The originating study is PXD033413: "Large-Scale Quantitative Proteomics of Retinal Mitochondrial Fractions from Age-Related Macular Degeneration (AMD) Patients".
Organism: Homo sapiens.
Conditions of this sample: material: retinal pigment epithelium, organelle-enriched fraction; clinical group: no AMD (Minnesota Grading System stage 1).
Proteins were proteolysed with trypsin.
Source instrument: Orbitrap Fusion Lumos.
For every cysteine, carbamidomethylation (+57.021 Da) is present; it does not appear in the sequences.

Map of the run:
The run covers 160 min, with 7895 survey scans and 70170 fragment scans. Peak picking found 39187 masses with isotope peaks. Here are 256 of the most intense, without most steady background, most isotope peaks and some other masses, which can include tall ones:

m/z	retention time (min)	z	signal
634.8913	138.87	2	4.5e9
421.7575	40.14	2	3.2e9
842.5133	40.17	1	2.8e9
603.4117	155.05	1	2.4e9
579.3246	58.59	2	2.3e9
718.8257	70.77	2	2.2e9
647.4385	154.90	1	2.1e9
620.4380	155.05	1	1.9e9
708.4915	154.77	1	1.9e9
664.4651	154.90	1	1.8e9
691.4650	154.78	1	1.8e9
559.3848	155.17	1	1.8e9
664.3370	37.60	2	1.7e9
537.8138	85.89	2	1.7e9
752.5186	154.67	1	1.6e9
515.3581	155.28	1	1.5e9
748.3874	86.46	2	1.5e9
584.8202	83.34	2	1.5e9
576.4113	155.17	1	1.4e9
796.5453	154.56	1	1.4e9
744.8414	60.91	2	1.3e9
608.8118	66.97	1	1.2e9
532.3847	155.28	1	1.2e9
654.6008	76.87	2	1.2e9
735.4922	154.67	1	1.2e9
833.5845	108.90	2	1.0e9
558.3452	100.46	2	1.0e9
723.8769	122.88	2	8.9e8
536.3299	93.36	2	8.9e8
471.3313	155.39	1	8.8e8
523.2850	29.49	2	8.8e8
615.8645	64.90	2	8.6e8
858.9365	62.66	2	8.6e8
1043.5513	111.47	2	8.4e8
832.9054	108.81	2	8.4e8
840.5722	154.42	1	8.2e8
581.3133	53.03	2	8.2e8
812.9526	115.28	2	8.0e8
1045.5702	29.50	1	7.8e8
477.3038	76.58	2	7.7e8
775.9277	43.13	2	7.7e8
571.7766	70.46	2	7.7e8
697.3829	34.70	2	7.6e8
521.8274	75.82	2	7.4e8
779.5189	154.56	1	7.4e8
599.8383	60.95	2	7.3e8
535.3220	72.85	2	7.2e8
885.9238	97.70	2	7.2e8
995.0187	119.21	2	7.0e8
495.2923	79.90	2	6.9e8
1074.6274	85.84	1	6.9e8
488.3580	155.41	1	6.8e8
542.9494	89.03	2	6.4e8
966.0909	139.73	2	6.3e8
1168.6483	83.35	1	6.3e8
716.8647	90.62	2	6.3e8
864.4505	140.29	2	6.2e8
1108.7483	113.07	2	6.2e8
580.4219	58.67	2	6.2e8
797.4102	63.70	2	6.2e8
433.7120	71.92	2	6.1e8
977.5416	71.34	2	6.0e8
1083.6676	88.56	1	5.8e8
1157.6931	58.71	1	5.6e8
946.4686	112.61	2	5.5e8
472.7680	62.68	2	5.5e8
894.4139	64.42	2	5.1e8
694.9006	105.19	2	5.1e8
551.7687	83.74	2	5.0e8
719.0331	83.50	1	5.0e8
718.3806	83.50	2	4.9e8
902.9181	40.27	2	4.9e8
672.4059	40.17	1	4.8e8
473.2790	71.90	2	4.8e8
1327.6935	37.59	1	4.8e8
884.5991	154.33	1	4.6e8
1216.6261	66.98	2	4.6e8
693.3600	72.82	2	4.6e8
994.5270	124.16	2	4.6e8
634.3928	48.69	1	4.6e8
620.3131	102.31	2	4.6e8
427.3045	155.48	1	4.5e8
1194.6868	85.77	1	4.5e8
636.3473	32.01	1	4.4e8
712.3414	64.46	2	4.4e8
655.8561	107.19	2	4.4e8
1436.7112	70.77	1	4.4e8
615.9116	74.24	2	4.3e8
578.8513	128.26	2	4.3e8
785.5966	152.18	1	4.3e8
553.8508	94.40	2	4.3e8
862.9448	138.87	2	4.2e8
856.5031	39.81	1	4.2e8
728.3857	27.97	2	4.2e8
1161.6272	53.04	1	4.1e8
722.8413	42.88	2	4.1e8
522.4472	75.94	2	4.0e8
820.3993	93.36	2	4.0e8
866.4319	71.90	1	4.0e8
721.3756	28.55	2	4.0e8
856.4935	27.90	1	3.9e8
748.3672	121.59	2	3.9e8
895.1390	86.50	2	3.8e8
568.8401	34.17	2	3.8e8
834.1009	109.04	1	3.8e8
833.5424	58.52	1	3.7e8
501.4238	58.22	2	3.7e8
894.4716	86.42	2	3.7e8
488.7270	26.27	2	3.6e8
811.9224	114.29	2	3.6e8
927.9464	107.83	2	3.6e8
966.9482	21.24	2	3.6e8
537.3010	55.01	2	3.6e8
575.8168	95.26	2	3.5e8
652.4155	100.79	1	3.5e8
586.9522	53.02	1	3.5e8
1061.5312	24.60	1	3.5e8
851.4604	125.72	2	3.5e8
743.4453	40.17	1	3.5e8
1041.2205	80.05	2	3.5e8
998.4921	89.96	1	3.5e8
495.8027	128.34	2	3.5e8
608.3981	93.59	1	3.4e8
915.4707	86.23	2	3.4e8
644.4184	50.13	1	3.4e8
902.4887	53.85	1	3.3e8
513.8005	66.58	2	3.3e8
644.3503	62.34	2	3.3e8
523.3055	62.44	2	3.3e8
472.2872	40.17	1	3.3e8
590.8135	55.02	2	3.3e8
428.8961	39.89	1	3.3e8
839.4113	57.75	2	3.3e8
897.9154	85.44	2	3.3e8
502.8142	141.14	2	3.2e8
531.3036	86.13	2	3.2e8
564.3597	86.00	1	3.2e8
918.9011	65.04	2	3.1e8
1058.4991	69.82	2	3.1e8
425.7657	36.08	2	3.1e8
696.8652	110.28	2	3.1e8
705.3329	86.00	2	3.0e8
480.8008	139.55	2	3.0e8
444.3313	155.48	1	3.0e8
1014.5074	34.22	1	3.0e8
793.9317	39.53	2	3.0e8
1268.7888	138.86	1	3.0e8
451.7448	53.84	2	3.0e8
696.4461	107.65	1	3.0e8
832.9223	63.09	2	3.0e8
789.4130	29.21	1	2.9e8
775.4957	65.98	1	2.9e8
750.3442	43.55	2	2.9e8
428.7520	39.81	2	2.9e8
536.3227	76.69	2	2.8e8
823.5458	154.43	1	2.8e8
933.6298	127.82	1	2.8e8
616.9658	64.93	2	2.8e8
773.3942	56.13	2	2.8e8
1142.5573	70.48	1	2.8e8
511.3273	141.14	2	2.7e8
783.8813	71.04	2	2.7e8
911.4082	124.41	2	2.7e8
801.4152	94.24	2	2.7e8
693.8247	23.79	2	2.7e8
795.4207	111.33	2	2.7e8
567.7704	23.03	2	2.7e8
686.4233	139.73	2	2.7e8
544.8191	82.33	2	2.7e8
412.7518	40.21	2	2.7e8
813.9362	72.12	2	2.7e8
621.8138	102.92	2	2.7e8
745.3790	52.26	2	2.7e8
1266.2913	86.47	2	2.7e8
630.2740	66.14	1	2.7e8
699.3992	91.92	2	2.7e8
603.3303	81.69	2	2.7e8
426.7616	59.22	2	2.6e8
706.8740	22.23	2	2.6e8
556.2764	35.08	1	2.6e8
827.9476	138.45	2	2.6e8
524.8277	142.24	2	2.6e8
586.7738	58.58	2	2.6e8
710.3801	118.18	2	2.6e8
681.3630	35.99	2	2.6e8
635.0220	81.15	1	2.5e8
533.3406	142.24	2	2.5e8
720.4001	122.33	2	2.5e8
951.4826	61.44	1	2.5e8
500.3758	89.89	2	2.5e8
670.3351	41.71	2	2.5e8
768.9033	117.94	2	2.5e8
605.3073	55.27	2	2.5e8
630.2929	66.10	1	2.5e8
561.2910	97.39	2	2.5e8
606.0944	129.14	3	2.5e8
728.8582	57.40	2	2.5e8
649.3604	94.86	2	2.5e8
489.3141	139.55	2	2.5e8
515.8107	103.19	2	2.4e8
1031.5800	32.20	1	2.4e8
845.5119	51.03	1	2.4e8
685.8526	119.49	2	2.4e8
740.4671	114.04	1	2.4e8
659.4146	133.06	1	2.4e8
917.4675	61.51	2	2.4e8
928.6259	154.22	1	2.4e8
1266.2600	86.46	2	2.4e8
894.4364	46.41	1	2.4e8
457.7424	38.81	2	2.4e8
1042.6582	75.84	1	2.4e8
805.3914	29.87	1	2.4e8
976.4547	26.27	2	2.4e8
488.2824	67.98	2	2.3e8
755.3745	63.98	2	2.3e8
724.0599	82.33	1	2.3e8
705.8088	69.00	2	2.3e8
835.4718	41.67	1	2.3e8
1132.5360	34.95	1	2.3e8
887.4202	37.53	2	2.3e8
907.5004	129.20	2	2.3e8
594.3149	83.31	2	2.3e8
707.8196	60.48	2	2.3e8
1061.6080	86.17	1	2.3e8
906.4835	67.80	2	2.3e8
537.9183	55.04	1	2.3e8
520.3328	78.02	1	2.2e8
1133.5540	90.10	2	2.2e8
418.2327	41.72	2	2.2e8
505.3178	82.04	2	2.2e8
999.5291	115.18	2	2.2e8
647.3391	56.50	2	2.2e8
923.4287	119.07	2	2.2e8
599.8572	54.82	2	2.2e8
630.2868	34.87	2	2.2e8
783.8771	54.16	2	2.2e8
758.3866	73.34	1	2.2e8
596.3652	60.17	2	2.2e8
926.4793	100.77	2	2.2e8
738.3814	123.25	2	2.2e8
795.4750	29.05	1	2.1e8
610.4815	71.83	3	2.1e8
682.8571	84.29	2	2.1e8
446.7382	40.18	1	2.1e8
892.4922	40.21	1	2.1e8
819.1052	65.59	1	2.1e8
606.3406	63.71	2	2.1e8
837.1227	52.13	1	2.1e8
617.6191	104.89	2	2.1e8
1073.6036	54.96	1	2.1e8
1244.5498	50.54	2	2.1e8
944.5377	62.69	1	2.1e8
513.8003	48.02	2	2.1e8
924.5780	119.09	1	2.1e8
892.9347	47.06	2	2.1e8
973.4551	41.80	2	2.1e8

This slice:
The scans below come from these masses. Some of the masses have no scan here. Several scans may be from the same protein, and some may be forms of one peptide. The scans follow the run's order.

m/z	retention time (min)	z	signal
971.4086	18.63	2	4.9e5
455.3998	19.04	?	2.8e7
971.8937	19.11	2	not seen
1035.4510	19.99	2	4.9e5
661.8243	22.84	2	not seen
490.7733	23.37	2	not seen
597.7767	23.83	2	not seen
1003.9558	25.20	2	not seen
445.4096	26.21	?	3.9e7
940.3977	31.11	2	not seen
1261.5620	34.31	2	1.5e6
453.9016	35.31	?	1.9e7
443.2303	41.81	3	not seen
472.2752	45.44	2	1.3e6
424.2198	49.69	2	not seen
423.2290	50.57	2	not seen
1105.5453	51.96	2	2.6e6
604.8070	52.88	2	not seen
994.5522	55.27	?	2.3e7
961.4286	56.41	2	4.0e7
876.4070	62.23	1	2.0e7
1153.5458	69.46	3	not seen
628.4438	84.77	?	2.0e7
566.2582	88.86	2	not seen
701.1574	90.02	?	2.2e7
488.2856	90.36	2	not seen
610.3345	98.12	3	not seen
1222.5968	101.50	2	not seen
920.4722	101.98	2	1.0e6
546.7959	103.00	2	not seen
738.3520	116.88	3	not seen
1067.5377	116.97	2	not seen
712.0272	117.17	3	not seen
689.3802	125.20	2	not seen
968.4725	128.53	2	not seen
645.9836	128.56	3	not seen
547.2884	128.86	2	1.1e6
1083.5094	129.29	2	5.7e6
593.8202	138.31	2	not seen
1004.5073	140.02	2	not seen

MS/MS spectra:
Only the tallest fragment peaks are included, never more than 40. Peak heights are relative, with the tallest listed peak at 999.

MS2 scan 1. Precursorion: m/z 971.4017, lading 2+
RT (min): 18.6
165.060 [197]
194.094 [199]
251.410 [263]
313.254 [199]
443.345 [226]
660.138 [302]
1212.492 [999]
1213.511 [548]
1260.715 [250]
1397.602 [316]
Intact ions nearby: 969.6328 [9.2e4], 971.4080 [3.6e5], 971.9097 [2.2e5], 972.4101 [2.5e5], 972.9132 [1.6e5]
Best hit: SEAGAEGGAPQNGCQDEHK, low, 60%
Protein: Adenylate cyclase type 9 (ADCY9, O60503), if the peptide is right
Assignments:
- 1212.492: y10
- 1397.602: y13

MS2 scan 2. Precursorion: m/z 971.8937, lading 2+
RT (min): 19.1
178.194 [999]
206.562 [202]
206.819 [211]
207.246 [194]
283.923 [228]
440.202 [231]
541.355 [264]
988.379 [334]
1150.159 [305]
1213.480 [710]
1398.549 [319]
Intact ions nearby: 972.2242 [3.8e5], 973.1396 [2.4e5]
Best hit: SEAGAEGGAPQN(+0.98)GCQDEHK, low, 45%
Protein: Adenylate cyclase type 9 (ADCY9, O60503), if the peptide is right
Assignments:
- 988.379: y8
- 1213.480: y10
- 1398.549: y13

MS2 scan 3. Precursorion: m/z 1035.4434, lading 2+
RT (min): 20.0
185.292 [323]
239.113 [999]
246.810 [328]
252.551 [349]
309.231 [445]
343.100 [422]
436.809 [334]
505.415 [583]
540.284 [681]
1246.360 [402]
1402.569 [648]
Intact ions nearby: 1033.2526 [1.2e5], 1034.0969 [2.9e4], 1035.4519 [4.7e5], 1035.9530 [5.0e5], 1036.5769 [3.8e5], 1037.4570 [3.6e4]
Best hit: THNSEVEEDDMDKHQQK, low, 60%
Protein: Protein jagged-1 (JAG1, P78504), if the peptide is right
Assignments:
- 239.113: b2
- 540.284: y4
- 1402.569: y11

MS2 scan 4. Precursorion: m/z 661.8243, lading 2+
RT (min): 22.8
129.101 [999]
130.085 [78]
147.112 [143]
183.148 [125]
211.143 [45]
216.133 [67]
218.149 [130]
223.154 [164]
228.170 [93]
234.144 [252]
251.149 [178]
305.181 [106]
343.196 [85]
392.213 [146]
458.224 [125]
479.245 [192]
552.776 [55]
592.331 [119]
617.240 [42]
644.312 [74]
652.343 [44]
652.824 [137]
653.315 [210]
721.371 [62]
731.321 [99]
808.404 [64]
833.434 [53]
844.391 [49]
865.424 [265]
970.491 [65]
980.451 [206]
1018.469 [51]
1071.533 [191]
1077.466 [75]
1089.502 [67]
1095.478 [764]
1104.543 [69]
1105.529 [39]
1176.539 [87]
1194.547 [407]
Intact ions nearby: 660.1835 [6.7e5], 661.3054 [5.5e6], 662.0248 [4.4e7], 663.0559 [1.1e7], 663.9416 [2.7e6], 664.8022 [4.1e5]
Best hit: KVDDGSELSSASK, high, 99%
Protein: Medium-wave-sensitive opsin 2 (OPN1MW2, P0DN77) (or a close relative)
Assignments:
- 129.101: y1-H2O
- 130.085: y1-NH3
- 147.112: y1
- 211.143: b2-NH3
- 216.133: y2-H2O
- 228.170: b2
- 234.144: y2
- 305.181: y3
- 343.196: b3
- 392.213: y4
- 458.224: b4
- 479.245: y5
- 592.331: y6
- 652.824: parent-H2O(2+)
- 653.315: parent-NH3(2+)
- 721.371: y7
- 731.321: b7
- 808.404: y8
- 865.424: y9
- 980.451: y10
- 1018.469: b10
- 1077.466: y11-H2O
- 1089.502: b11
- 1095.478: y11
- 1176.539: b12
- 1194.547: y12

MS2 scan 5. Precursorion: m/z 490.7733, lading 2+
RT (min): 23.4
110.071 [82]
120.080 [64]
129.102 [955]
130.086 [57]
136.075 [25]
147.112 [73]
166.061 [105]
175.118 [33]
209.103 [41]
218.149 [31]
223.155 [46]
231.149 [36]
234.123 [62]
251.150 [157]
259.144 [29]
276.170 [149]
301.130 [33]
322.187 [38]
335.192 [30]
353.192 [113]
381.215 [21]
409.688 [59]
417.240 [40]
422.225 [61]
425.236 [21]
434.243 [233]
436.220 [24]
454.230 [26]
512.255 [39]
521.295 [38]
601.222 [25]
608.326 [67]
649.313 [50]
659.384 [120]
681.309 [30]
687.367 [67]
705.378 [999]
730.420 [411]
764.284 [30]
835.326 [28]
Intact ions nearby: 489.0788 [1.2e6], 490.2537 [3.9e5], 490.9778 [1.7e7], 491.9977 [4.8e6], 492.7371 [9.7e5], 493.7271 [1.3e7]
Best hit: FKPSVSTSK, high, 99%
Protein: Electrogenic aspartate/glutamate antiporter SLC25A13, mitochondrial (SLC25A13, Q9UJS0)
Assignments:
- 120.080: imm(F)
- 129.102: y1-H2O
- 130.086: y1-NH3
- 147.112: y1
- 259.144: b2-NH3
- 276.170: b2
- 335.192: y3
- 353.192: y7(2+)
- 417.240: y8(2+)
- 422.225: y4
- 521.295: y5
- 608.326: y6
- 687.367: y7-H2O
- 705.378: y7

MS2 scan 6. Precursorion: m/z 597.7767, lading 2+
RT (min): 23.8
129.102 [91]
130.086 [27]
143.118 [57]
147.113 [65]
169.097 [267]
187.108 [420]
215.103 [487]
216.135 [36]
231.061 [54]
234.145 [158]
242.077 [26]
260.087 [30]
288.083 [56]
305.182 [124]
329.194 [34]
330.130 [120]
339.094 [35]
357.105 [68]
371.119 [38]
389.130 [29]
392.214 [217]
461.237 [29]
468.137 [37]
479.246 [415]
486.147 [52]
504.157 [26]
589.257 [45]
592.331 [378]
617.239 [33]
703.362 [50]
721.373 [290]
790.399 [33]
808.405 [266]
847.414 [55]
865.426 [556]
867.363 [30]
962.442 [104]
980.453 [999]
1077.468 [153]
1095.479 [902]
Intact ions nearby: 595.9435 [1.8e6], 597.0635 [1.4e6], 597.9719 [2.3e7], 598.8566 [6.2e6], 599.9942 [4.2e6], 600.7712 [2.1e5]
Relative to scan 4, the neutral mass is about 128.10 Da lighter. The peaks in common include that scan's y4, y5, y6, y7, y8, y9, y10 and y11. Shifted by that mass: that scan's b3 to 215.103 (b2 here), b4 to 330.130 (b3 here).
Best hit: VDDGSELSSASK, high, 99%
Protein: Medium-wave-sensitive opsin 2 (OPN1MW2, P0DN77) (or a close relative)
Assignments:
- 129.102: y1-H2O
- 130.086: y1-NH3
- 147.113: y1
- 187.108: a2
- 215.103: b2
- 216.135: y2-H2O
- 231.061: internal-DD
- 234.145: y2
- 242.077: internal-DGS-H2O
- 260.087: internal-DGS
- 288.083: internal-DDG
- 305.182: y3
- 330.130: b3
- 389.130: internal-DGSE
- 392.214: y4
- 461.237: y5-H2O
- 479.246: y5
- 592.331: y6
- 703.362: y7-H2O
- 721.373: y7
- 790.399: y8-H2O
- 808.405: y8
- 847.414: y9-H2O
- 865.426: y9
- 962.442: y10-H2O
- 980.453: y10
- 1077.468: y11-H2O
- 1095.479: y11

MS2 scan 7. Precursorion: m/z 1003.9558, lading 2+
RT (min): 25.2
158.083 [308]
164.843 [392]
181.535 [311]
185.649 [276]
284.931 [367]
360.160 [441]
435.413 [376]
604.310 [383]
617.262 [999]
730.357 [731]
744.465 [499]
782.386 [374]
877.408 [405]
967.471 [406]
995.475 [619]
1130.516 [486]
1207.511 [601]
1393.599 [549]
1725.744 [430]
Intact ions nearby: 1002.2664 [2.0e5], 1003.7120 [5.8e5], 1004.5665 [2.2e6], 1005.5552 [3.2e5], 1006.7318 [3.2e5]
Best hit: KTEPSAWSQDTGDANTNGK, low, 60%
Protein: Protein LYRIC (MTDH, Q86UE4), if the peptide is right
Assignments:
- 604.310: y6
- 782.386: b7-H2O
- 877.408: y9
- 1130.516: b10
- 1207.511: y12
- 1393.599: y13

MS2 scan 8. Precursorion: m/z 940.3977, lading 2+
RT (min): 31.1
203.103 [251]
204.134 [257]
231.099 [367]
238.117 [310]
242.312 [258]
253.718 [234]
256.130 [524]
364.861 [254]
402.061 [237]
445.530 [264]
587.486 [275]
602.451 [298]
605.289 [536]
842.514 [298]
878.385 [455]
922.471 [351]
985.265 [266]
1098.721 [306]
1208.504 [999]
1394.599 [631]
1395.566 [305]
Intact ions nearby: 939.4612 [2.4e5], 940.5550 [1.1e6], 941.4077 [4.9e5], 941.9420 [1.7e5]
Best hit: TEPSAWSQDTGDANTN(+0.98)GK, medium, 80%; alternatively TEPSAWSQDTGDAN(+0.98)TNGK, very low, 5%
Too few site-determining ions to place the modification firmly.
Protein: Protein LYRIC (MTDH, Q86UE4)
Assignments, taking the likeliest candidate:
- 203.103: a2
- 204.134: y2
- 231.099: b2
- 238.117: internal-PSA-H2O
- 256.130: internal-PSA
- 605.289: y6
- 878.385: y9
- 1208.504: y12

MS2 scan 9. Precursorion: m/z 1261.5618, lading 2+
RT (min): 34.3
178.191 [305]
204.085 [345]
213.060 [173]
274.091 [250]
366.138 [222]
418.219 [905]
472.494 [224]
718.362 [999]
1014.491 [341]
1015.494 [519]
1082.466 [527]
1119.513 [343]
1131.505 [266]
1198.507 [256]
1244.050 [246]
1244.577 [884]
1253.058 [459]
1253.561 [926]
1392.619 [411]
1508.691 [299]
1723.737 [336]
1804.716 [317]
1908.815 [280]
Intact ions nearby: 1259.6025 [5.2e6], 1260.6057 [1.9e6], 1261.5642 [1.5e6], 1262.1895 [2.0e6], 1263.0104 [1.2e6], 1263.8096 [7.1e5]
Best hit: KTEPSAWSQDTGDANTN(+0.98)GKDWGR, fairly high, 90%
Protein: Protein LYRIC (MTDH, Q86UE4)
Assignments:
- 418.219: y3
- 718.362: y6
- 1015.494: b9
- 1082.466: y20(2+)
- 1119.513: y10
- 1253.058: parent-NH3(2+)
- 1253.561: parent-NH3(2+) iso1
- 1392.619: y13
- 1908.815: y17

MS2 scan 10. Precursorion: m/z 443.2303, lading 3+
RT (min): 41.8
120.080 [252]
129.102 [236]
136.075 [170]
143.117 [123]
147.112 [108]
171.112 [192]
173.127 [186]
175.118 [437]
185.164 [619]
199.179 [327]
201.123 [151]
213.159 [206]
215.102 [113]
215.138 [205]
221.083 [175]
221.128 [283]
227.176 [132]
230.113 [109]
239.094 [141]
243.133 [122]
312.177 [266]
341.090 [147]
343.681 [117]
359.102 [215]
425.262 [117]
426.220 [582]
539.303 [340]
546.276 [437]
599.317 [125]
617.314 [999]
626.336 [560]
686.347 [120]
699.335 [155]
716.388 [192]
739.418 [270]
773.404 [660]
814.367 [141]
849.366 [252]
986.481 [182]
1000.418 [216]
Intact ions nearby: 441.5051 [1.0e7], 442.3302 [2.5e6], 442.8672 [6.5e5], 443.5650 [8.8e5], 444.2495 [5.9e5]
Best hit: VLESCLSLGGHR, high, 99%
Protein: WD repeat-containing protein 91 (WDR91, A4D1P6)
Assignments:
- 175.118: y1
- 185.164: a2
- 213.159: b2
- 312.177: y2
- 426.220: y4
- 539.303: y5
- 626.336: y6
- 739.418: y7
- 986.481: y9

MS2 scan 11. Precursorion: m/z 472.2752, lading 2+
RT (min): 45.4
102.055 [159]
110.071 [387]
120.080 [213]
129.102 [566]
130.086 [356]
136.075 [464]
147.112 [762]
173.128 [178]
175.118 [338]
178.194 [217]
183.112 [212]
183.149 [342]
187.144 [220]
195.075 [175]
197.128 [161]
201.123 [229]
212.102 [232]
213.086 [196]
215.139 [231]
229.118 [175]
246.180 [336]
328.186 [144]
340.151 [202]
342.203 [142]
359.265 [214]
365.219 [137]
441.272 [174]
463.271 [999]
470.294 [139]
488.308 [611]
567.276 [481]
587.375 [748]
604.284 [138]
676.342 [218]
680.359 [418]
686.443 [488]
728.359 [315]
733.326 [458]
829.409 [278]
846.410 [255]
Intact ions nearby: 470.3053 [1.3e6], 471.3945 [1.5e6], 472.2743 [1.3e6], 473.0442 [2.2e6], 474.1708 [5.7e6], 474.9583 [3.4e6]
Best hit: QEVVELVK, high, 99%
Protein: Receptor for retinol uptake STRA6 (STRA6, Q9BX79)
Assignments:
- 102.055: imm(E)
- 129.102: y1-H2O
- 130.086: y1-NH3
- 147.112: y1
- 201.123: internal-EV-CO
- 229.118: internal-EV
- 246.180: y2
- 328.186: internal-EVV
- 340.151: b3-NH3
- 342.203: internal-VEL
- 359.265: y3
- 441.272: internal-VVEL
- 463.271: parent-H2O(2+)
- 470.294: y4-H2O
- 488.308: y4
- 567.276: b5-H2O
- 587.375: y5
- 680.359: b6-H2O
- 686.443: y6

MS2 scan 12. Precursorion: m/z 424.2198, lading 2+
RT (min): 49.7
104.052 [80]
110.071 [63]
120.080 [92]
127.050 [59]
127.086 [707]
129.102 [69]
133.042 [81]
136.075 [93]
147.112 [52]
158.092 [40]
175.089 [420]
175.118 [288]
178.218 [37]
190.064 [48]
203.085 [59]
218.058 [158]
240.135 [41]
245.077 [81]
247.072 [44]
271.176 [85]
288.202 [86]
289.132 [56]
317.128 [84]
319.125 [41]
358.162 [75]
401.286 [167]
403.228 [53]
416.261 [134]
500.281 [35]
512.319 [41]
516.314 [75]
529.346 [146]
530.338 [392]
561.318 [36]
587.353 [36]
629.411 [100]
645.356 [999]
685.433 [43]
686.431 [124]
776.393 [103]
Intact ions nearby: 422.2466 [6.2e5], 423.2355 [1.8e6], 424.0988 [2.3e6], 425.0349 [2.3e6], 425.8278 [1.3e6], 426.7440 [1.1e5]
Best hit: AMDELLR, high, 99%
Protein: Malonyl-CoA decarboxylase, mitochondrial (MLYCD, O95822) (or a close relative)
Assignments:
- 104.052: imm(M)
- 158.092: y1-NH3
- 175.089: a2
- 175.118: y1
- 203.085: b2
- 245.077: internal-DE
- 247.072: internal-MD
- 271.176: y2-NH3
- 288.202: y2
- 358.162: internal-DEL
- 401.286: y3
- 512.319: y4-H2O
- 530.338: y4
- 645.356: y5
- 776.393: y6
Likely co-fragmented peptide: CGVLGALR (2+, m/z 423.24): b2 218.058, b3 317.128, y4 416.261, y5 529.346, y7 685.433

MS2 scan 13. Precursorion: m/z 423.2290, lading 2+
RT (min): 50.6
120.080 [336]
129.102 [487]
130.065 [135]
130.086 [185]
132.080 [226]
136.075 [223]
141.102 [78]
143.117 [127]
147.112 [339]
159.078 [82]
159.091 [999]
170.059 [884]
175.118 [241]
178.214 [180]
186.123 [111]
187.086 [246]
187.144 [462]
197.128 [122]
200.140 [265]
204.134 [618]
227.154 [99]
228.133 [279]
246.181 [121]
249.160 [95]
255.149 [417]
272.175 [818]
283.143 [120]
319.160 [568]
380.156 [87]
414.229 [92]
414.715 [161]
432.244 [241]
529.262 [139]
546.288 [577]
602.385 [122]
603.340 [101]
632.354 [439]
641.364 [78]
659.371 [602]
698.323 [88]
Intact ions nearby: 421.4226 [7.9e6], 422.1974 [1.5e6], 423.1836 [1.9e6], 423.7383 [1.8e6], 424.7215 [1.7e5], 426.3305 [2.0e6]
Best hit: WINIDGK, high, 99%
Protein: Regulator of G-protein signaling 9 (RGS9, O75916)
Assignments:
- 129.102: y1-H2O
- 130.086: y1-NH3
- 147.112: y1
- 159.091: imm(W)
- 186.123: y2-H2O
- 200.140: internal-IN-CO
- 204.134: y2
- 228.133: internal-IN
- 272.175: a2
- 319.160: y3
- 414.715: parent-NH3(2+)
- 432.244: y4
- 529.262: y5-NH3
- 546.288: y5
- 641.364: y6-H2O
- 659.371: y6

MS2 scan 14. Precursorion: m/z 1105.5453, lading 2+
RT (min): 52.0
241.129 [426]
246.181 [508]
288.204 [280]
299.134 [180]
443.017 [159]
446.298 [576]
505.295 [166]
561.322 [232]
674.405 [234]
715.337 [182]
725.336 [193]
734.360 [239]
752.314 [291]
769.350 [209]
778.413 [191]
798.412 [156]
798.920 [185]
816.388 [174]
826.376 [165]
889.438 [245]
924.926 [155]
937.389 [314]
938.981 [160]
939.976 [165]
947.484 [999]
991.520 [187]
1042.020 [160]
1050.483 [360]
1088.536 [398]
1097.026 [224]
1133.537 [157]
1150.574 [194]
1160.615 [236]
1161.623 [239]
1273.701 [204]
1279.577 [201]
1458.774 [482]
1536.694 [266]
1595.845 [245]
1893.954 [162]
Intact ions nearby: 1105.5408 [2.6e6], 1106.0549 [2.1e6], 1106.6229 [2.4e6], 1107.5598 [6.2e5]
Best hit: GAGMP(+15.99)GQHGQITQQELDTVVK, medium, 75%; alternatively GAGM(+15.99)PGQHGQITQQELDTVVK, very low, 20%
Too few site-determining ions to place the modification firmly.
Protein: Protein ERGIC-53 (LMAN1, P49257)
Assignments, taking the likeliest candidate:
- 246.181: y2
- 299.134: internal-P(+15.99)GQ
- 446.298: y4
- 561.322: y5
- 674.405: y6
- 752.314: b8
- 798.412: y14(2+)
- 798.920: y14(2+) iso1
- 816.388: b16-H2O(2+)
- 924.926: b18-NH3(2+)
- 937.389: b10
- 938.981: y17-NH3(2+)
- 947.484: y17(2+)
- 1050.483: b11
- 1097.026: parent-NH3(2+)
- 1160.615: y10
- 1161.623: y10 iso1
- 1273.701: y11
- 1279.577: b13
- 1458.774: y13
- 1536.694: b15
- 1595.845: y14
- 1893.954: y17

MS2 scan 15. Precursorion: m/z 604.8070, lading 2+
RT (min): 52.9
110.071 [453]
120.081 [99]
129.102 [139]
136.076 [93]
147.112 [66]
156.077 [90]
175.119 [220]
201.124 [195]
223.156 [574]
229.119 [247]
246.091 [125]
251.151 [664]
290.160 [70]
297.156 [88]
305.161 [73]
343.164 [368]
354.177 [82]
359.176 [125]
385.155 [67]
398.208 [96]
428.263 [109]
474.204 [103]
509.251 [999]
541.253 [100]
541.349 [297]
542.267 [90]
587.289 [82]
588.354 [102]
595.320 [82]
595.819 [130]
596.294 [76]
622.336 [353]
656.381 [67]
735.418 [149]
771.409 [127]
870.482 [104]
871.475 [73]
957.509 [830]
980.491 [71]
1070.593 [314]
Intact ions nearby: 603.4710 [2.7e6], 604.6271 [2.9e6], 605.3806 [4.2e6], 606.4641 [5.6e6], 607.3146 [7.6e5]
Best hit: VENMIIPAQGH, high, 99%
Protein: Protein ERGIC-53 (LMAN1, P49257)
Assignments:
- 110.071: imm(H)
- 156.077: y1
- 201.124: a2
- 229.119: b2
- 297.156: internal-PAQ
- 343.164: b3
- 354.177: internal-PAQG
- 359.176: internal-NMI
- 474.204: b4
- 509.251: y5
- 587.289: b5
- 596.294: parent-NH3(2+)
- 622.336: y6
- 735.418: y7
- 980.491: y9

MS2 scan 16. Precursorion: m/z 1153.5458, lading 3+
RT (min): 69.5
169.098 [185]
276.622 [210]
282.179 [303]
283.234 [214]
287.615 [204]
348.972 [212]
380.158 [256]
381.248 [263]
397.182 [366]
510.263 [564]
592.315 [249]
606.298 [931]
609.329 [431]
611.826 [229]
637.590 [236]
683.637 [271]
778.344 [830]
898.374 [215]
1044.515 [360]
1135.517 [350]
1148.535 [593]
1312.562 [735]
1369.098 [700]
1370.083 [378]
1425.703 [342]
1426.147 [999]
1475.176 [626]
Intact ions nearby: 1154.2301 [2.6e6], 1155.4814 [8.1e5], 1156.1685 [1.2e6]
Best hit: NNPAIVIIGN(-17.03)NGQIHYDHQNDGASQALASCQR, very low, 10%; alternatively NNPAIVIIGNN(-17.03)GQIHYDHQNDGASQALASCQR, very low, 10%; alternatively NNPAIVIIGNNGQIHYDHQN(-17.03)DGASQALASCQR, very low, 10%; alternatively NNPAIVIIGNNGQ(-17.03)IHYDHQNDGASQALASCQR, very low, 5%
Too few site-determining ions to place the modification firmly.
Protein: Protein ERGIC-53 (LMAN1, P49257), if the peptide is right
Assignments, taking the likeliest candidate:
- 169.098: internal-PA
- 282.179: internal-PAI
- 380.158: b4-NH3
- 381.248: internal-PAIV
- 397.182: b4
- 510.263: b5
- 592.315: b6-NH3
- 609.329: b6
- 1148.535: y11
- 1312.562: y24(2+)
- 1369.098: y25(2+)
- 1475.176: y27(2+)

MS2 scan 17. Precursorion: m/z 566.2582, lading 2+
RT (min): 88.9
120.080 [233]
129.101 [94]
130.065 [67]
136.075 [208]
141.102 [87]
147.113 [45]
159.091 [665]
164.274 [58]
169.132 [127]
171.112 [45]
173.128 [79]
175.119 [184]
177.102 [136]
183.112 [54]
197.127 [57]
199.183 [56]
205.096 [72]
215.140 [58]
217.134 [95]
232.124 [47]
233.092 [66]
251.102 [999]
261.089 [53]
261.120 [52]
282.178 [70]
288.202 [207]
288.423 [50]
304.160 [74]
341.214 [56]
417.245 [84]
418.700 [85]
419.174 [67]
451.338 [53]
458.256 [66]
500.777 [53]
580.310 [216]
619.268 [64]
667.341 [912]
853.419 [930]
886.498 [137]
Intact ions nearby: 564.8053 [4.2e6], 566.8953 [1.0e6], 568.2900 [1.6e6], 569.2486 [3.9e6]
Best hit: DYWSYLER, high, 99%
Protein: WD repeat-containing protein 91 (WDR91, A4D1P6)
Assignments:
- 136.075: imm(Y)
- 159.091: imm(W)
- 175.119: y1
- 251.102: a2
- 261.089: b2-H2O
- 304.160: y2
- 417.245: y3
- 418.700: y6-NH3(2+)
- 580.310: y4
- 667.341: y5
- 853.419: y6

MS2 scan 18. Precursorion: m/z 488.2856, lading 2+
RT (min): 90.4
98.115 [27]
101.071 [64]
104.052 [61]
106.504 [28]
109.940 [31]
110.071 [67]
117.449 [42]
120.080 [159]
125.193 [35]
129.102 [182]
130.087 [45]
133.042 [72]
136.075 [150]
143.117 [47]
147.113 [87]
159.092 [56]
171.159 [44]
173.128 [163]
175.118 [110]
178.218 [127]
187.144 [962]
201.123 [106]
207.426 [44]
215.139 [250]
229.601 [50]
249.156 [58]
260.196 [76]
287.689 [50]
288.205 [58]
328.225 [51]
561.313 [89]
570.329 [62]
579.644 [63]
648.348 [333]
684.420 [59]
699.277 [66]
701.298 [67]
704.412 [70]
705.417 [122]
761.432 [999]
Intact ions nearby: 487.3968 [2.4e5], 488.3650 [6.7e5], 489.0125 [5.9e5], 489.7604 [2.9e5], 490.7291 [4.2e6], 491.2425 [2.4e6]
Best hit: TILSCILR, high, 99%
Protein: Cytochrome P450 4V2 (CYP4V2, Q6ZWL3)
Assignments:
- 133.042: imm(C(cam))
- 173.128: internal-LS-CO
- 175.118: y1
- 187.144: a2
- 201.123: internal-LS
- 215.139: b2
- 288.205: y2
- 328.225: b3
- 561.313: y4
- 648.348: y5
- 761.432: y6

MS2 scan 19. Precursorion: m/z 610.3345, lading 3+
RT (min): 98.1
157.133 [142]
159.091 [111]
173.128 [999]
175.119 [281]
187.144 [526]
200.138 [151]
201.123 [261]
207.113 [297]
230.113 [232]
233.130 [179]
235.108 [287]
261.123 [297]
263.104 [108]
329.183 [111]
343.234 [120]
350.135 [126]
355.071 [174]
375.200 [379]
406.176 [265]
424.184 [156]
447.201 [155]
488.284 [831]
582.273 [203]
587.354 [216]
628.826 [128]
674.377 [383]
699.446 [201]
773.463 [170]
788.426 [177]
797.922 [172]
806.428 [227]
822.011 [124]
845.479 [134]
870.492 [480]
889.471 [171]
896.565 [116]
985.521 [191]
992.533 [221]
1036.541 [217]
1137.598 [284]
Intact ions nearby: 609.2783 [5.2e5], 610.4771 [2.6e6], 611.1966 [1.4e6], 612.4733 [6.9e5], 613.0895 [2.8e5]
Best hit: SLQILHTFTNSVIAER, high, 99%
Protein: Cytochrome P450 4V2 (CYP4V2, Q6ZWL3)
Assignments:
- 173.128: a2
- 175.119: y1
- 201.123: b2
- 329.183: b3
- 375.200: y3
- 488.284: y4
- 587.354: y5
- 628.826: y11-H2O(2+)
- 674.377: y6
- 788.426: y7
- 806.428: y14-NH3(2+)
- 889.471: y8
- 1036.541: y9
- 1137.598: y10

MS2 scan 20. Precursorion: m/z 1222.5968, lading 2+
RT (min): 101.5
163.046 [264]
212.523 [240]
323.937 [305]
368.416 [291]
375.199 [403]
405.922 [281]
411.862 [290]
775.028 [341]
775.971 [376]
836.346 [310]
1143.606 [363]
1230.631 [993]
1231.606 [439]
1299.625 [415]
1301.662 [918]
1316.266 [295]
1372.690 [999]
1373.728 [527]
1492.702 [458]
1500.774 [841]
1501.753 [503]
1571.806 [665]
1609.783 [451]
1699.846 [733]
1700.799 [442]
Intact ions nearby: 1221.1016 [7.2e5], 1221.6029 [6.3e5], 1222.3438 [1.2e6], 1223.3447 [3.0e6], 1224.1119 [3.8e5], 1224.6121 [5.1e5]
Best hit: no confident match
Seems to contain ions of: ELQEM(+15.99)VQAQAASGEELAVAVAER (2+, m/z 1223.10): y3 375.199, y11 1143.606, y12 1230.631, y13 1301.662, y15 1500.774, y16 1571.806

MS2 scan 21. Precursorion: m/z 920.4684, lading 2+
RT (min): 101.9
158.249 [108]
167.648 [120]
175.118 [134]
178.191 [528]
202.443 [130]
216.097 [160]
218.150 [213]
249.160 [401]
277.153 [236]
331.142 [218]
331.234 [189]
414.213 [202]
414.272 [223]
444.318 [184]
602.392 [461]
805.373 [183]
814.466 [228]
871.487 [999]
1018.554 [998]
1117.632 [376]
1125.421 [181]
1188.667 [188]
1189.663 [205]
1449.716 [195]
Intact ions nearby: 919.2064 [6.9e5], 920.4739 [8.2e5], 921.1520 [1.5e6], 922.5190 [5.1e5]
Best hit: LYNTCAVFGPDGTLLAK, high, 99%
Protein: Omega-amidase NIT2 (NIT2, Q9NQR4)
Assignments:
- 216.097: internal-NT
- 218.150: y2
- 249.160: a2
- 277.153: b2
- 331.142: internal-CAV
- 331.234: y3
- 444.318: y4
- 602.392: y6
- 814.466: y8
- 871.487: y9
- 1018.554: y10
- 1117.632: y11
- 1188.667: y12
- 1189.663: y12 iso1

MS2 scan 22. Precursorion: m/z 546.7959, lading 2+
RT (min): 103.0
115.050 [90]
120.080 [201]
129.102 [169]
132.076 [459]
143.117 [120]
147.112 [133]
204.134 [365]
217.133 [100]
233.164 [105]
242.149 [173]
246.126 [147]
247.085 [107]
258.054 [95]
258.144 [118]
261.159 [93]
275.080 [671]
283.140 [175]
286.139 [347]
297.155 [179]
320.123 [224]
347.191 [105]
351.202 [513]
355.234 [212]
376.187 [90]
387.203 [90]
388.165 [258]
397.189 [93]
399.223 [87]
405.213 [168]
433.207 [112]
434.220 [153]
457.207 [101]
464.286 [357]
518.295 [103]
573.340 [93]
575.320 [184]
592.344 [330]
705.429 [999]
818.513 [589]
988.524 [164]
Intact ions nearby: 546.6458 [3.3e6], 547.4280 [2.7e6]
Best hit: NCILQLFGK, high, 99%
Protein: Medium-wave-sensitive opsin 2 (OPN1MW2, P0DN77) (or a close relative)
Assignments:
- 120.080: imm(F)
- 129.102: y1-H2O
- 147.112: y1
- 204.134: y2
- 233.164: internal-LF-CO
- 242.149: internal-LQ
- 247.085: a2
- 258.054: b2-NH3
- 261.159: internal-LF
- 275.080: b2
- 351.202: y3
- 355.234: internal-ILQ
- 387.203: internal-CIL
- 388.165: b3
- 464.286: y4
- 575.320: y5-NH3
- 592.344: y5
- 705.429: y6
- 818.513: y7

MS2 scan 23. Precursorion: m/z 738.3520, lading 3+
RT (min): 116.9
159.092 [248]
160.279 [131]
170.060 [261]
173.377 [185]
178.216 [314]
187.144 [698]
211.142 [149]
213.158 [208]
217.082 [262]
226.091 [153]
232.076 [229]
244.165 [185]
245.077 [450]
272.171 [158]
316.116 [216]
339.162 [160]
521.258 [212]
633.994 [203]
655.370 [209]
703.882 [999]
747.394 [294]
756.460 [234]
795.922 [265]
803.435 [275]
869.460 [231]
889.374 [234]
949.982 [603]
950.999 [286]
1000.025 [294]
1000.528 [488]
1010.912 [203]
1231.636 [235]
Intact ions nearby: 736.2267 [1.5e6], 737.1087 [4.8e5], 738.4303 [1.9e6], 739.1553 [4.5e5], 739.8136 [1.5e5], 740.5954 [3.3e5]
Best hit: DEACFPSPGAGALHWELLSR, fairly high, 90%
Protein: Adenylate cyclase type 9 (ADCY9, O60503)
Assignments:
- 159.092: imm(W)
- 217.082: a2
- 245.077: b2
- 316.116: b3
- 703.882: y13(2+)
- 747.394: y14(2+)
- 795.922: y15(2+)
- 803.435: y6
- 869.460: y16(2+)

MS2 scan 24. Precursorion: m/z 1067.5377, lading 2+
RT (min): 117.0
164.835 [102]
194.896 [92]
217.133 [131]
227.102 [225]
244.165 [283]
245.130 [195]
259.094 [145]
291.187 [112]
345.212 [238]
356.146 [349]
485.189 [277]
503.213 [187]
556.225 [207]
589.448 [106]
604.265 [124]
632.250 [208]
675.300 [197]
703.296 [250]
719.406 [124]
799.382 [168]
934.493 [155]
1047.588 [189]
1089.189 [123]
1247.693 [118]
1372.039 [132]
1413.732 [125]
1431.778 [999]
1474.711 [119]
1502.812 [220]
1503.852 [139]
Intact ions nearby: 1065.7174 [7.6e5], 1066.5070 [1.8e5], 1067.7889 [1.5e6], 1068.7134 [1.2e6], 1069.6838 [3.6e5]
Best hit: FPEEEAPSTVLSQNLFTPK, high, 99%
Protein: Dolichyl-diphosphooligosaccharide--protein glycosyltransferase subunit 2 (RPN2, P04844)
Assignments:
- 217.133: a2
- 227.102: internal-PE
- 244.165: y2
- 245.130: b2
- 345.212: y3
- 356.146: internal-PEE
- 485.189: internal-PEEE
- 503.213: b4
- 556.225: internal-PEEEA
- 632.250: b5
- 675.300: a6
- 703.296: b6
- 719.406: y6
- 934.493: y8
- 1047.588: y9
- 1247.693: y11
- 1431.778: y13
- 1502.812: y14

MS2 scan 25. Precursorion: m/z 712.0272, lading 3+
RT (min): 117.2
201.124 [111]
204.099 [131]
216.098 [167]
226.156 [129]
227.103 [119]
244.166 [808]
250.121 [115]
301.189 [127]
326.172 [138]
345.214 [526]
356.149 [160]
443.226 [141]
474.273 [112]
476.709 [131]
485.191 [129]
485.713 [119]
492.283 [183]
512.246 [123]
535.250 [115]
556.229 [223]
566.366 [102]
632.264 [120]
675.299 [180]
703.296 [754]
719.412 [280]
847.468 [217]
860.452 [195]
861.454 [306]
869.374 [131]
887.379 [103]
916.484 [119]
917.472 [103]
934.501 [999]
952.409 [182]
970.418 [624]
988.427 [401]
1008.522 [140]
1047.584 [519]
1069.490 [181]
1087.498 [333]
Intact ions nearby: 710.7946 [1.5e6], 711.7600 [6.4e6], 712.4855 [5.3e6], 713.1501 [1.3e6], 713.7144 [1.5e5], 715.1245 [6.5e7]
Same neutral mass as scan 24, in a different charge state and at about the same time. Shared peaks include that scan's b5, b6, y2, y3, y6, y8 and y9.
Best hit: FPEEEAPSTVLSQNLFTPK, high, 99%
Protein: Dolichyl-diphosphooligosaccharide--protein glycosyltransferase subunit 2 (RPN2, P04844)
Assignments:
- 201.124: internal-TV
- 216.098: internal-SQ
- 226.156: y2-H2O
- 227.103: internal-PE
- 244.166: y2
- 345.214: y3
- 356.149: internal-PEE
- 443.226: internal-LSQN
- 474.273: y4-H2O
- 485.191: internal-PEEE
- 492.283: y4
- 556.229: internal-PEEEA
- 632.264: b5
- 675.299: a6
- 703.296: b6
- 719.412: y6
- 847.468: y7
- 869.374: b8-H2O
- 887.379: b8
- 916.484: y8-H2O
- 917.472: y8-NH3
- 934.501: y8
- 970.418: b9-H2O
- 988.427: b9
- 1047.584: y9
- 1069.490: b10-H2O
- 1087.498: b10

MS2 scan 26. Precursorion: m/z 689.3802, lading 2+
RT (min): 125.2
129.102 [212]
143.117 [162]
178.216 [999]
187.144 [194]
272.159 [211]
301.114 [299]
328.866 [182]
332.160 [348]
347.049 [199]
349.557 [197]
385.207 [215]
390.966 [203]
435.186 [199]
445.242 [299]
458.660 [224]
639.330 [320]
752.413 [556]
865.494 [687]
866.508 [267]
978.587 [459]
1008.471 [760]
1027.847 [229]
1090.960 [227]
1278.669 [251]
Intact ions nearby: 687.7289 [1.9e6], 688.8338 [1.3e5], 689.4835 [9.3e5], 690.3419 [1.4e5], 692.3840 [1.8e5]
Best hit: VDGQLLLMAVYR, fairly high, 90%
Protein: Secreted frizzled-related protein 5 (SFRP5, Q5T4F7)
Assignments:
- 301.114: internal-DGQ
- 639.330: y5
- 752.413: y6
- 865.494: y7
- 978.587: y8
- 1278.669: y11

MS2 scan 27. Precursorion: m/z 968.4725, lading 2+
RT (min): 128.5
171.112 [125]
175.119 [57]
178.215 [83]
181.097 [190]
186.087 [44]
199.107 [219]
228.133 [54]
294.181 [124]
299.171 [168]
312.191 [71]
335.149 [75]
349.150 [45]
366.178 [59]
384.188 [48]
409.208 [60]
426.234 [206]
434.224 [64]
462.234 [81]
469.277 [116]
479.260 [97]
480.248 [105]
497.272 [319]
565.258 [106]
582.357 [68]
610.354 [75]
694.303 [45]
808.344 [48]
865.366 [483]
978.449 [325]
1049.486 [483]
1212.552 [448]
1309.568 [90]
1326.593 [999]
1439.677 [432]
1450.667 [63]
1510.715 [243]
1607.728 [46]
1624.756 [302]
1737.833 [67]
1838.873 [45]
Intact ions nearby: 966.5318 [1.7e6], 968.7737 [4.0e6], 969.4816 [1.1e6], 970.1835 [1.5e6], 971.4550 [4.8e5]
Best hit: PTINAINYALGNEMVCR, high, 99%
Protein: RPE-retinal G protein-coupled receptor (RGR, P47804)
Assignments:
- 171.112: a2
- 175.119: y1
- 181.097: b2-H2O
- 186.087: internal-NA
- 199.107: b2
- 228.133: internal-IN
- 294.181: b3-H2O
- 299.171: internal-INA
- 312.191: b3
- 335.149: y2
- 349.150: internal-NYA
- 409.208: b4-NH3
- 426.234: b4
- 462.234: internal-AINY
- 469.277: a5
- 479.260: b5-H2O
- 480.248: b5-NH3
- 497.272: b5
- 565.258: y4
- 582.357: a6
- 610.354: b6
- 694.303: y5
- 808.344: y6
- 865.366: y7
- 978.449: y8
- 1049.486: y9
- 1212.552: y10
- 1309.568: y11-NH3
- 1326.593: y11
- 1439.677: y12
- 1510.715: y13
- 1607.728: y14-NH3
- 1624.756: y14
- 1737.833: y15
- 1838.873: y16

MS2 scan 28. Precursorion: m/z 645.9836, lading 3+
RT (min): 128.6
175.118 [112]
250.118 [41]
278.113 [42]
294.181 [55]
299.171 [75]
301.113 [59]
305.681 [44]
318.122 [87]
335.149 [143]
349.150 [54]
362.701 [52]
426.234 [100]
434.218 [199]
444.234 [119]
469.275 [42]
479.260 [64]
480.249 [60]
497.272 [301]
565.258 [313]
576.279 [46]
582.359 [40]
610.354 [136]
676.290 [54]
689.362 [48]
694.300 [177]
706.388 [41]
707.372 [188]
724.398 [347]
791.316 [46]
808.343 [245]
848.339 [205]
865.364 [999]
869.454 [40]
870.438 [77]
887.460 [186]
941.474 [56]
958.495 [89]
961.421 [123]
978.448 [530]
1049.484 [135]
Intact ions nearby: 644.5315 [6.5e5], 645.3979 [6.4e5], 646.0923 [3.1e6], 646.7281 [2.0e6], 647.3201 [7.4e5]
Same neutral mass as scan 27, at another charge and at about the same time. The peaks in common include that scan's y1, y2, y4, y5, y6, y7, y8 and y9.
Best hit: PTINAINYALGNEMVCR, high, 99%
Protein: RPE-retinal G protein-coupled receptor (RGR, P47804)
Assignments:
- 175.118: y1
- 250.118: internal-NY-CO
- 278.113: internal-NY
- 294.181: b3-H2O
- 299.171: internal-INA
- 301.113: internal-GNE
- 318.122: y2-NH3
- 335.149: y2
- 349.150: internal-NYA
- 426.234: b4
- 434.218: y3
- 469.275: a5
- 479.260: b5-H2O
- 480.249: b5-NH3
- 497.272: b5
- 565.258: y4
- 582.359: a6
- 610.354: b6
- 676.290: y5-H2O
- 694.300: y5
- 706.388: b7-H2O
- 707.372: b7-NH3
- 724.398: b7
- 791.316: y6-NH3
- 808.343: y6
- 848.339: y7-NH3
- 865.364: y7
- 869.454: b8-H2O
- 870.438: b8-NH3
- 887.460: b8
- 941.474: b9-NH3
- 958.495: b9
- 961.421: y8-NH3
- 978.448: y8
- 1049.484: y9

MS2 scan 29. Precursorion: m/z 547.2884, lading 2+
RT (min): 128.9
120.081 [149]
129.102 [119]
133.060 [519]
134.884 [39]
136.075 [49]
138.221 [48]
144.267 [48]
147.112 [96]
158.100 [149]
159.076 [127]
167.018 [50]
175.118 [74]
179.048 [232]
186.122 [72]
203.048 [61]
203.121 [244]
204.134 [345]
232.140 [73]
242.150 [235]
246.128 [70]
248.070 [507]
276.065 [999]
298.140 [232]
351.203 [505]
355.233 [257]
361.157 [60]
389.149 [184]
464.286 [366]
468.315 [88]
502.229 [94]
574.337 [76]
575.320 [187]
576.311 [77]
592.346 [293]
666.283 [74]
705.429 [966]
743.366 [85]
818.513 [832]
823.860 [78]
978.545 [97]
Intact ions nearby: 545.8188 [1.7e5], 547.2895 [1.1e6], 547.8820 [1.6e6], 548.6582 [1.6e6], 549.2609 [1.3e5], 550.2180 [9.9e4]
Compared with scan 22, this peptide measures about 0.99 Da heavier. Recurring here: scan 22's y1, y2, y3, y4, y5, y6 and y7. Moved by the same mass: that scan's b2 to 276.065, b3 to 389.149.
Best hit: N(+0.98)CILQLFGK, high, 99%
Protein: Medium-wave-sensitive opsin 2 (OPN1MW2, P0DN77) (or a close relative)
Assignments:
- 120.081: imm(F)
- 129.102: y1-H2O
- 147.112: y1
- 186.122: y2-H2O
- 204.134: y2
- 242.150: internal-LQ
- 248.070: a2
- 276.065: b2
- 351.203: y3
- 355.233: internal-ILQ
- 361.157: a3
- 389.149: b3
- 464.286: y4
- 468.315: internal-ILQL
- 502.229: b4
- 575.320: y5-NH3
- 592.346: y5
- 705.429: y6
- 818.513: y7
- 978.545: y8

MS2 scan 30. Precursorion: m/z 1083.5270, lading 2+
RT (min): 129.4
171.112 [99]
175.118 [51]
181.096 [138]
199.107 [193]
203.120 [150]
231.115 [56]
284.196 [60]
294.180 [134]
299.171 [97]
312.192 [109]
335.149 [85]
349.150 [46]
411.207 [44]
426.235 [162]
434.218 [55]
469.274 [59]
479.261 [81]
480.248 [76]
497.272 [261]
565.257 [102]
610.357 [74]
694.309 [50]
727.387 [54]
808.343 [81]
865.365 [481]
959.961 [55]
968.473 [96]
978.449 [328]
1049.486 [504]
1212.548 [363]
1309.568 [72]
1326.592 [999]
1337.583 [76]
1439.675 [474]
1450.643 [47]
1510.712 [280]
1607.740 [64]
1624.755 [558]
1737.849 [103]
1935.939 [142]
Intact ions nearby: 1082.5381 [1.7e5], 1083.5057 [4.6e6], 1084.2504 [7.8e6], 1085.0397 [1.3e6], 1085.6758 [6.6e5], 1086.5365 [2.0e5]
Compared with scan 27, the neutral mass is about 230.11 Da heavier. The peaks in common include that scan's y8, y9, y10, y11, y12, y13, y14 and y15. Moved by the same mass: scan 27's b5 to 727.387 (b7 here).
Best hit: MVPTINAINYALGNEMVCR, high, 99%
Protein: RPE-retinal G protein-coupled receptor (RGR, P47804)
Assignments:
- 171.112: internal-LG
- 175.118: y1
- 181.096: internal-PT-H2O
- 199.107: internal-PT
- 203.120: a2
- 231.115: b2
- 294.180: internal-PTI-H2O
- 299.171: internal-INA
- 312.192: internal-PTI
- 335.149: y2
- 349.150: internal-NYA
- 411.207: b4-H2O
- 426.235: internal-PTIN
- 434.218: y3
- 497.272: internal-PTINA
- 565.257: y4
- 610.357: internal-PTINAI
- 727.387: b7
- 808.343: y6
- 865.365: y7
- 959.961: y17-NH3(2+)
- 968.473: y17(2+)
- 978.449: y8
- 1049.486: y9
- 1212.548: y10
- 1309.568: y11-NH3
- 1326.592: y11
- 1439.675: y12
- 1510.712: y13
- 1607.740: y14-NH3
- 1624.755: y14
- 1737.849: y15
- 1935.939: y17

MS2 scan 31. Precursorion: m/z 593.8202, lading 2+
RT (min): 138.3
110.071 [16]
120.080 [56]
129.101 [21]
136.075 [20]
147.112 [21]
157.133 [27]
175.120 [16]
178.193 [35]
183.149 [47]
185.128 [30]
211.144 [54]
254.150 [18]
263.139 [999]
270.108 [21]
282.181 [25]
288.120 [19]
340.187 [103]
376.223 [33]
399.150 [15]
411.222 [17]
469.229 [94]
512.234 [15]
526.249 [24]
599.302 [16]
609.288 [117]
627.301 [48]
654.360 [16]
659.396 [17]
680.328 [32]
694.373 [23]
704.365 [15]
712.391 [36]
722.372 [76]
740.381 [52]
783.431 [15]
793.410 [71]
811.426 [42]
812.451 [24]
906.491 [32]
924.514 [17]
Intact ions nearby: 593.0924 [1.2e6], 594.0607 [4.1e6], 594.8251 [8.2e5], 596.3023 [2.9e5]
Best hit: IAPLEEGTLPF, low, 60%
Protein: Electrogenic aspartate/glutamate antiporter SLC25A13, mitochondrial (SLC25A13, Q9UJS0), if the peptide is right
Assignments:
- 120.080: imm(F)
- 157.133: a2
- 183.149: internal-PL-CO
- 185.128: b2
- 211.144: internal-PL
- 263.139: y2
- 270.108: internal-EGT-H2O
- 282.181: b3
- 288.120: internal-EGT
- 340.187: internal-PLE
- 376.223: y3
- 411.222: internal-APLE
- 469.229: internal-PLEE
- 526.249: internal-PLEEG
- 627.301: internal-PLEEGT
- 793.410: b8-H2O
- 811.426: b8
- 906.491: b9-H2O
- 924.514: b9

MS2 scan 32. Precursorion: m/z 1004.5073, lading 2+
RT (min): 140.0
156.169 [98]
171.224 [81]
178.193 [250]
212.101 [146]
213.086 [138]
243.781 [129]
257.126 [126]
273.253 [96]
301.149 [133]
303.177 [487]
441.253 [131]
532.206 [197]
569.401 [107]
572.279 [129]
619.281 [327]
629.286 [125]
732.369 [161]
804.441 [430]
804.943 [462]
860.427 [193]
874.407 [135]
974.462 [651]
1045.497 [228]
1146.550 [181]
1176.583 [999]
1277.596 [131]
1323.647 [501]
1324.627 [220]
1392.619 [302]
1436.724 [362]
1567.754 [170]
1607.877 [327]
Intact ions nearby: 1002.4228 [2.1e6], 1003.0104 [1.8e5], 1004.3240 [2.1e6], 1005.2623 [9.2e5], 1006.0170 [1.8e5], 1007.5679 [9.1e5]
Best hit: AIQQMLFPNQEFSWLR, fairly high, 90%
Protein: Sodium-coupled neutral amino acid transporter 3 (SLC38A3, Q99624)
Assignments:
- 441.253: b4
- 572.279: b5
- 1176.583: y9
- 1323.647: y10
- 1436.724: y11
- 1567.754: y12

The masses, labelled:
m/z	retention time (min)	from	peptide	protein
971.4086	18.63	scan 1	SEAGAEGGAPQNGCQDEHK (uncertain)	ADCY9, if the peptide is right
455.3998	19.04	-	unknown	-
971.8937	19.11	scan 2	SEAGAEGGAPQN(+0.98)GCQDEHK (only a guess)	ADCY9, if the peptide is right
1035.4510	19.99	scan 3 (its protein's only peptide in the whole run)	THNSEVEEDDMDKHQQK (uncertain)	JAG1, if the peptide is right (rests on one peptide)
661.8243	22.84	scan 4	KVDDGSELSSASK	OPN1MW2 (or a close relative)
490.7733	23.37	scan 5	FKPSVSTSK	SLC25A13
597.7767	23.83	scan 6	VDDGSELSSASK	OPN1MW2 (or a close relative)
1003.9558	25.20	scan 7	KTEPSAWSQDTGDANTNGK (uncertain)	MTDH, if the peptide is right
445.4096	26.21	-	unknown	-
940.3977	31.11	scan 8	TEPSAWSQDTGDANTN(+0.98)GK (site uncertain)	MTDH
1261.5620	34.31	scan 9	KTEPSAWSQDTGDANTN(+0.98)GKDWGR	MTDH
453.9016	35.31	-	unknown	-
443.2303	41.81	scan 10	VLESCLSLGGHR	WDR91
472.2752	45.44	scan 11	QEVVELVK	STRA6
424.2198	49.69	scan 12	AMDELLR	MLYCD (or a close relative)
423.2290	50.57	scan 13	WINIDGK	RGS9
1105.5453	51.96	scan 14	GAGMP(+15.99)GQHGQITQQELDTVVK (site uncertain)	LMAN1
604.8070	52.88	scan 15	VENMIIPAQGH	LMAN1
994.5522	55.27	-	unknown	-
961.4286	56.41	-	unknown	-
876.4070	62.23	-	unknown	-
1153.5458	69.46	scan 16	NNPAIVIIGN(-17.03)NGQIHYDHQNDGASQALASCQR (only a guess)	LMAN1, if the peptide is right
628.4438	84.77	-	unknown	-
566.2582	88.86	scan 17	DYWSYLER	WDR91
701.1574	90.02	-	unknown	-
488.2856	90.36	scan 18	TILSCILR	CYP4V2
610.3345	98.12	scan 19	SLQILHTFTNSVIAER	CYP4V2
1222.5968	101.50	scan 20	unknown	-
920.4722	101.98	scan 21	LYNTCAVFGPDGTLLAK	NIT2
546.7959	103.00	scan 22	NCILQLFGK	OPN1MW2 (or a close relative)
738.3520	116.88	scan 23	DEACFPSPGAGALHWELLSR	ADCY9
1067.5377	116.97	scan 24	FPEEEAPSTVLSQNLFTPK	RPN2
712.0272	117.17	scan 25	FPEEEAPSTVLSQNLFTPK	RPN2
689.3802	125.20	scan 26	VDGQLLLMAVYR	SFRP5
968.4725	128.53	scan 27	PTINAINYALGNEMVCR	RGR
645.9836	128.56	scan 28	PTINAINYALGNEMVCR	RGR
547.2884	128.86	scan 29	N(+0.98)CILQLFGK	OPN1MW2 (or a close relative)
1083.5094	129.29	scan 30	MVPTINAINYALGNEMVCR	RGR
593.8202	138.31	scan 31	IAPLEEGTLPF (uncertain)	SLC25A13, if the peptide is right
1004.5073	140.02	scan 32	AIQQMLFPNQEFSWLR	SLC38A3

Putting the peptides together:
- Scans 4, 6, 22 and 29: 3 peptides of Medium-wave-sensitive opsin 2 (OPN1MW2, P0DN77). These scans cover residues 331-352 of its 364 residues. Each could also come from a close relative.
- Scans 8 and 9: 2 peptides of Protein LYRIC (MTDH, Q86UE4). These scans cover residues 316-338 of its 582 residues. Scan 7 may belong here too.
- Scans 10 and 17: 2 peptides of WD repeat-containing protein 91 (WDR91, A4D1P6). These scans cover residues 63-70 and 700-711 of its 747 residues.
- Scans 14 and 15: 2 peptides of Protein ERGIC-53 (LMAN1, P49257). These scans cover residues 233-243 and 374-394 of its 510 residues. Scan 16 may belong here too.
- Scans 18 and 19: 2 peptides of Cytochrome P450 4V2 (CYP4V2, Q6ZWL3). These scans cover residues 257-272 and 479-486 of its 525 residues.
- Scans 27, 28 and 30: 2 peptides of RPE-retinal G protein-coupled receptor (RGR, P47804). These scans cover residues 256-274 of its 291 residues.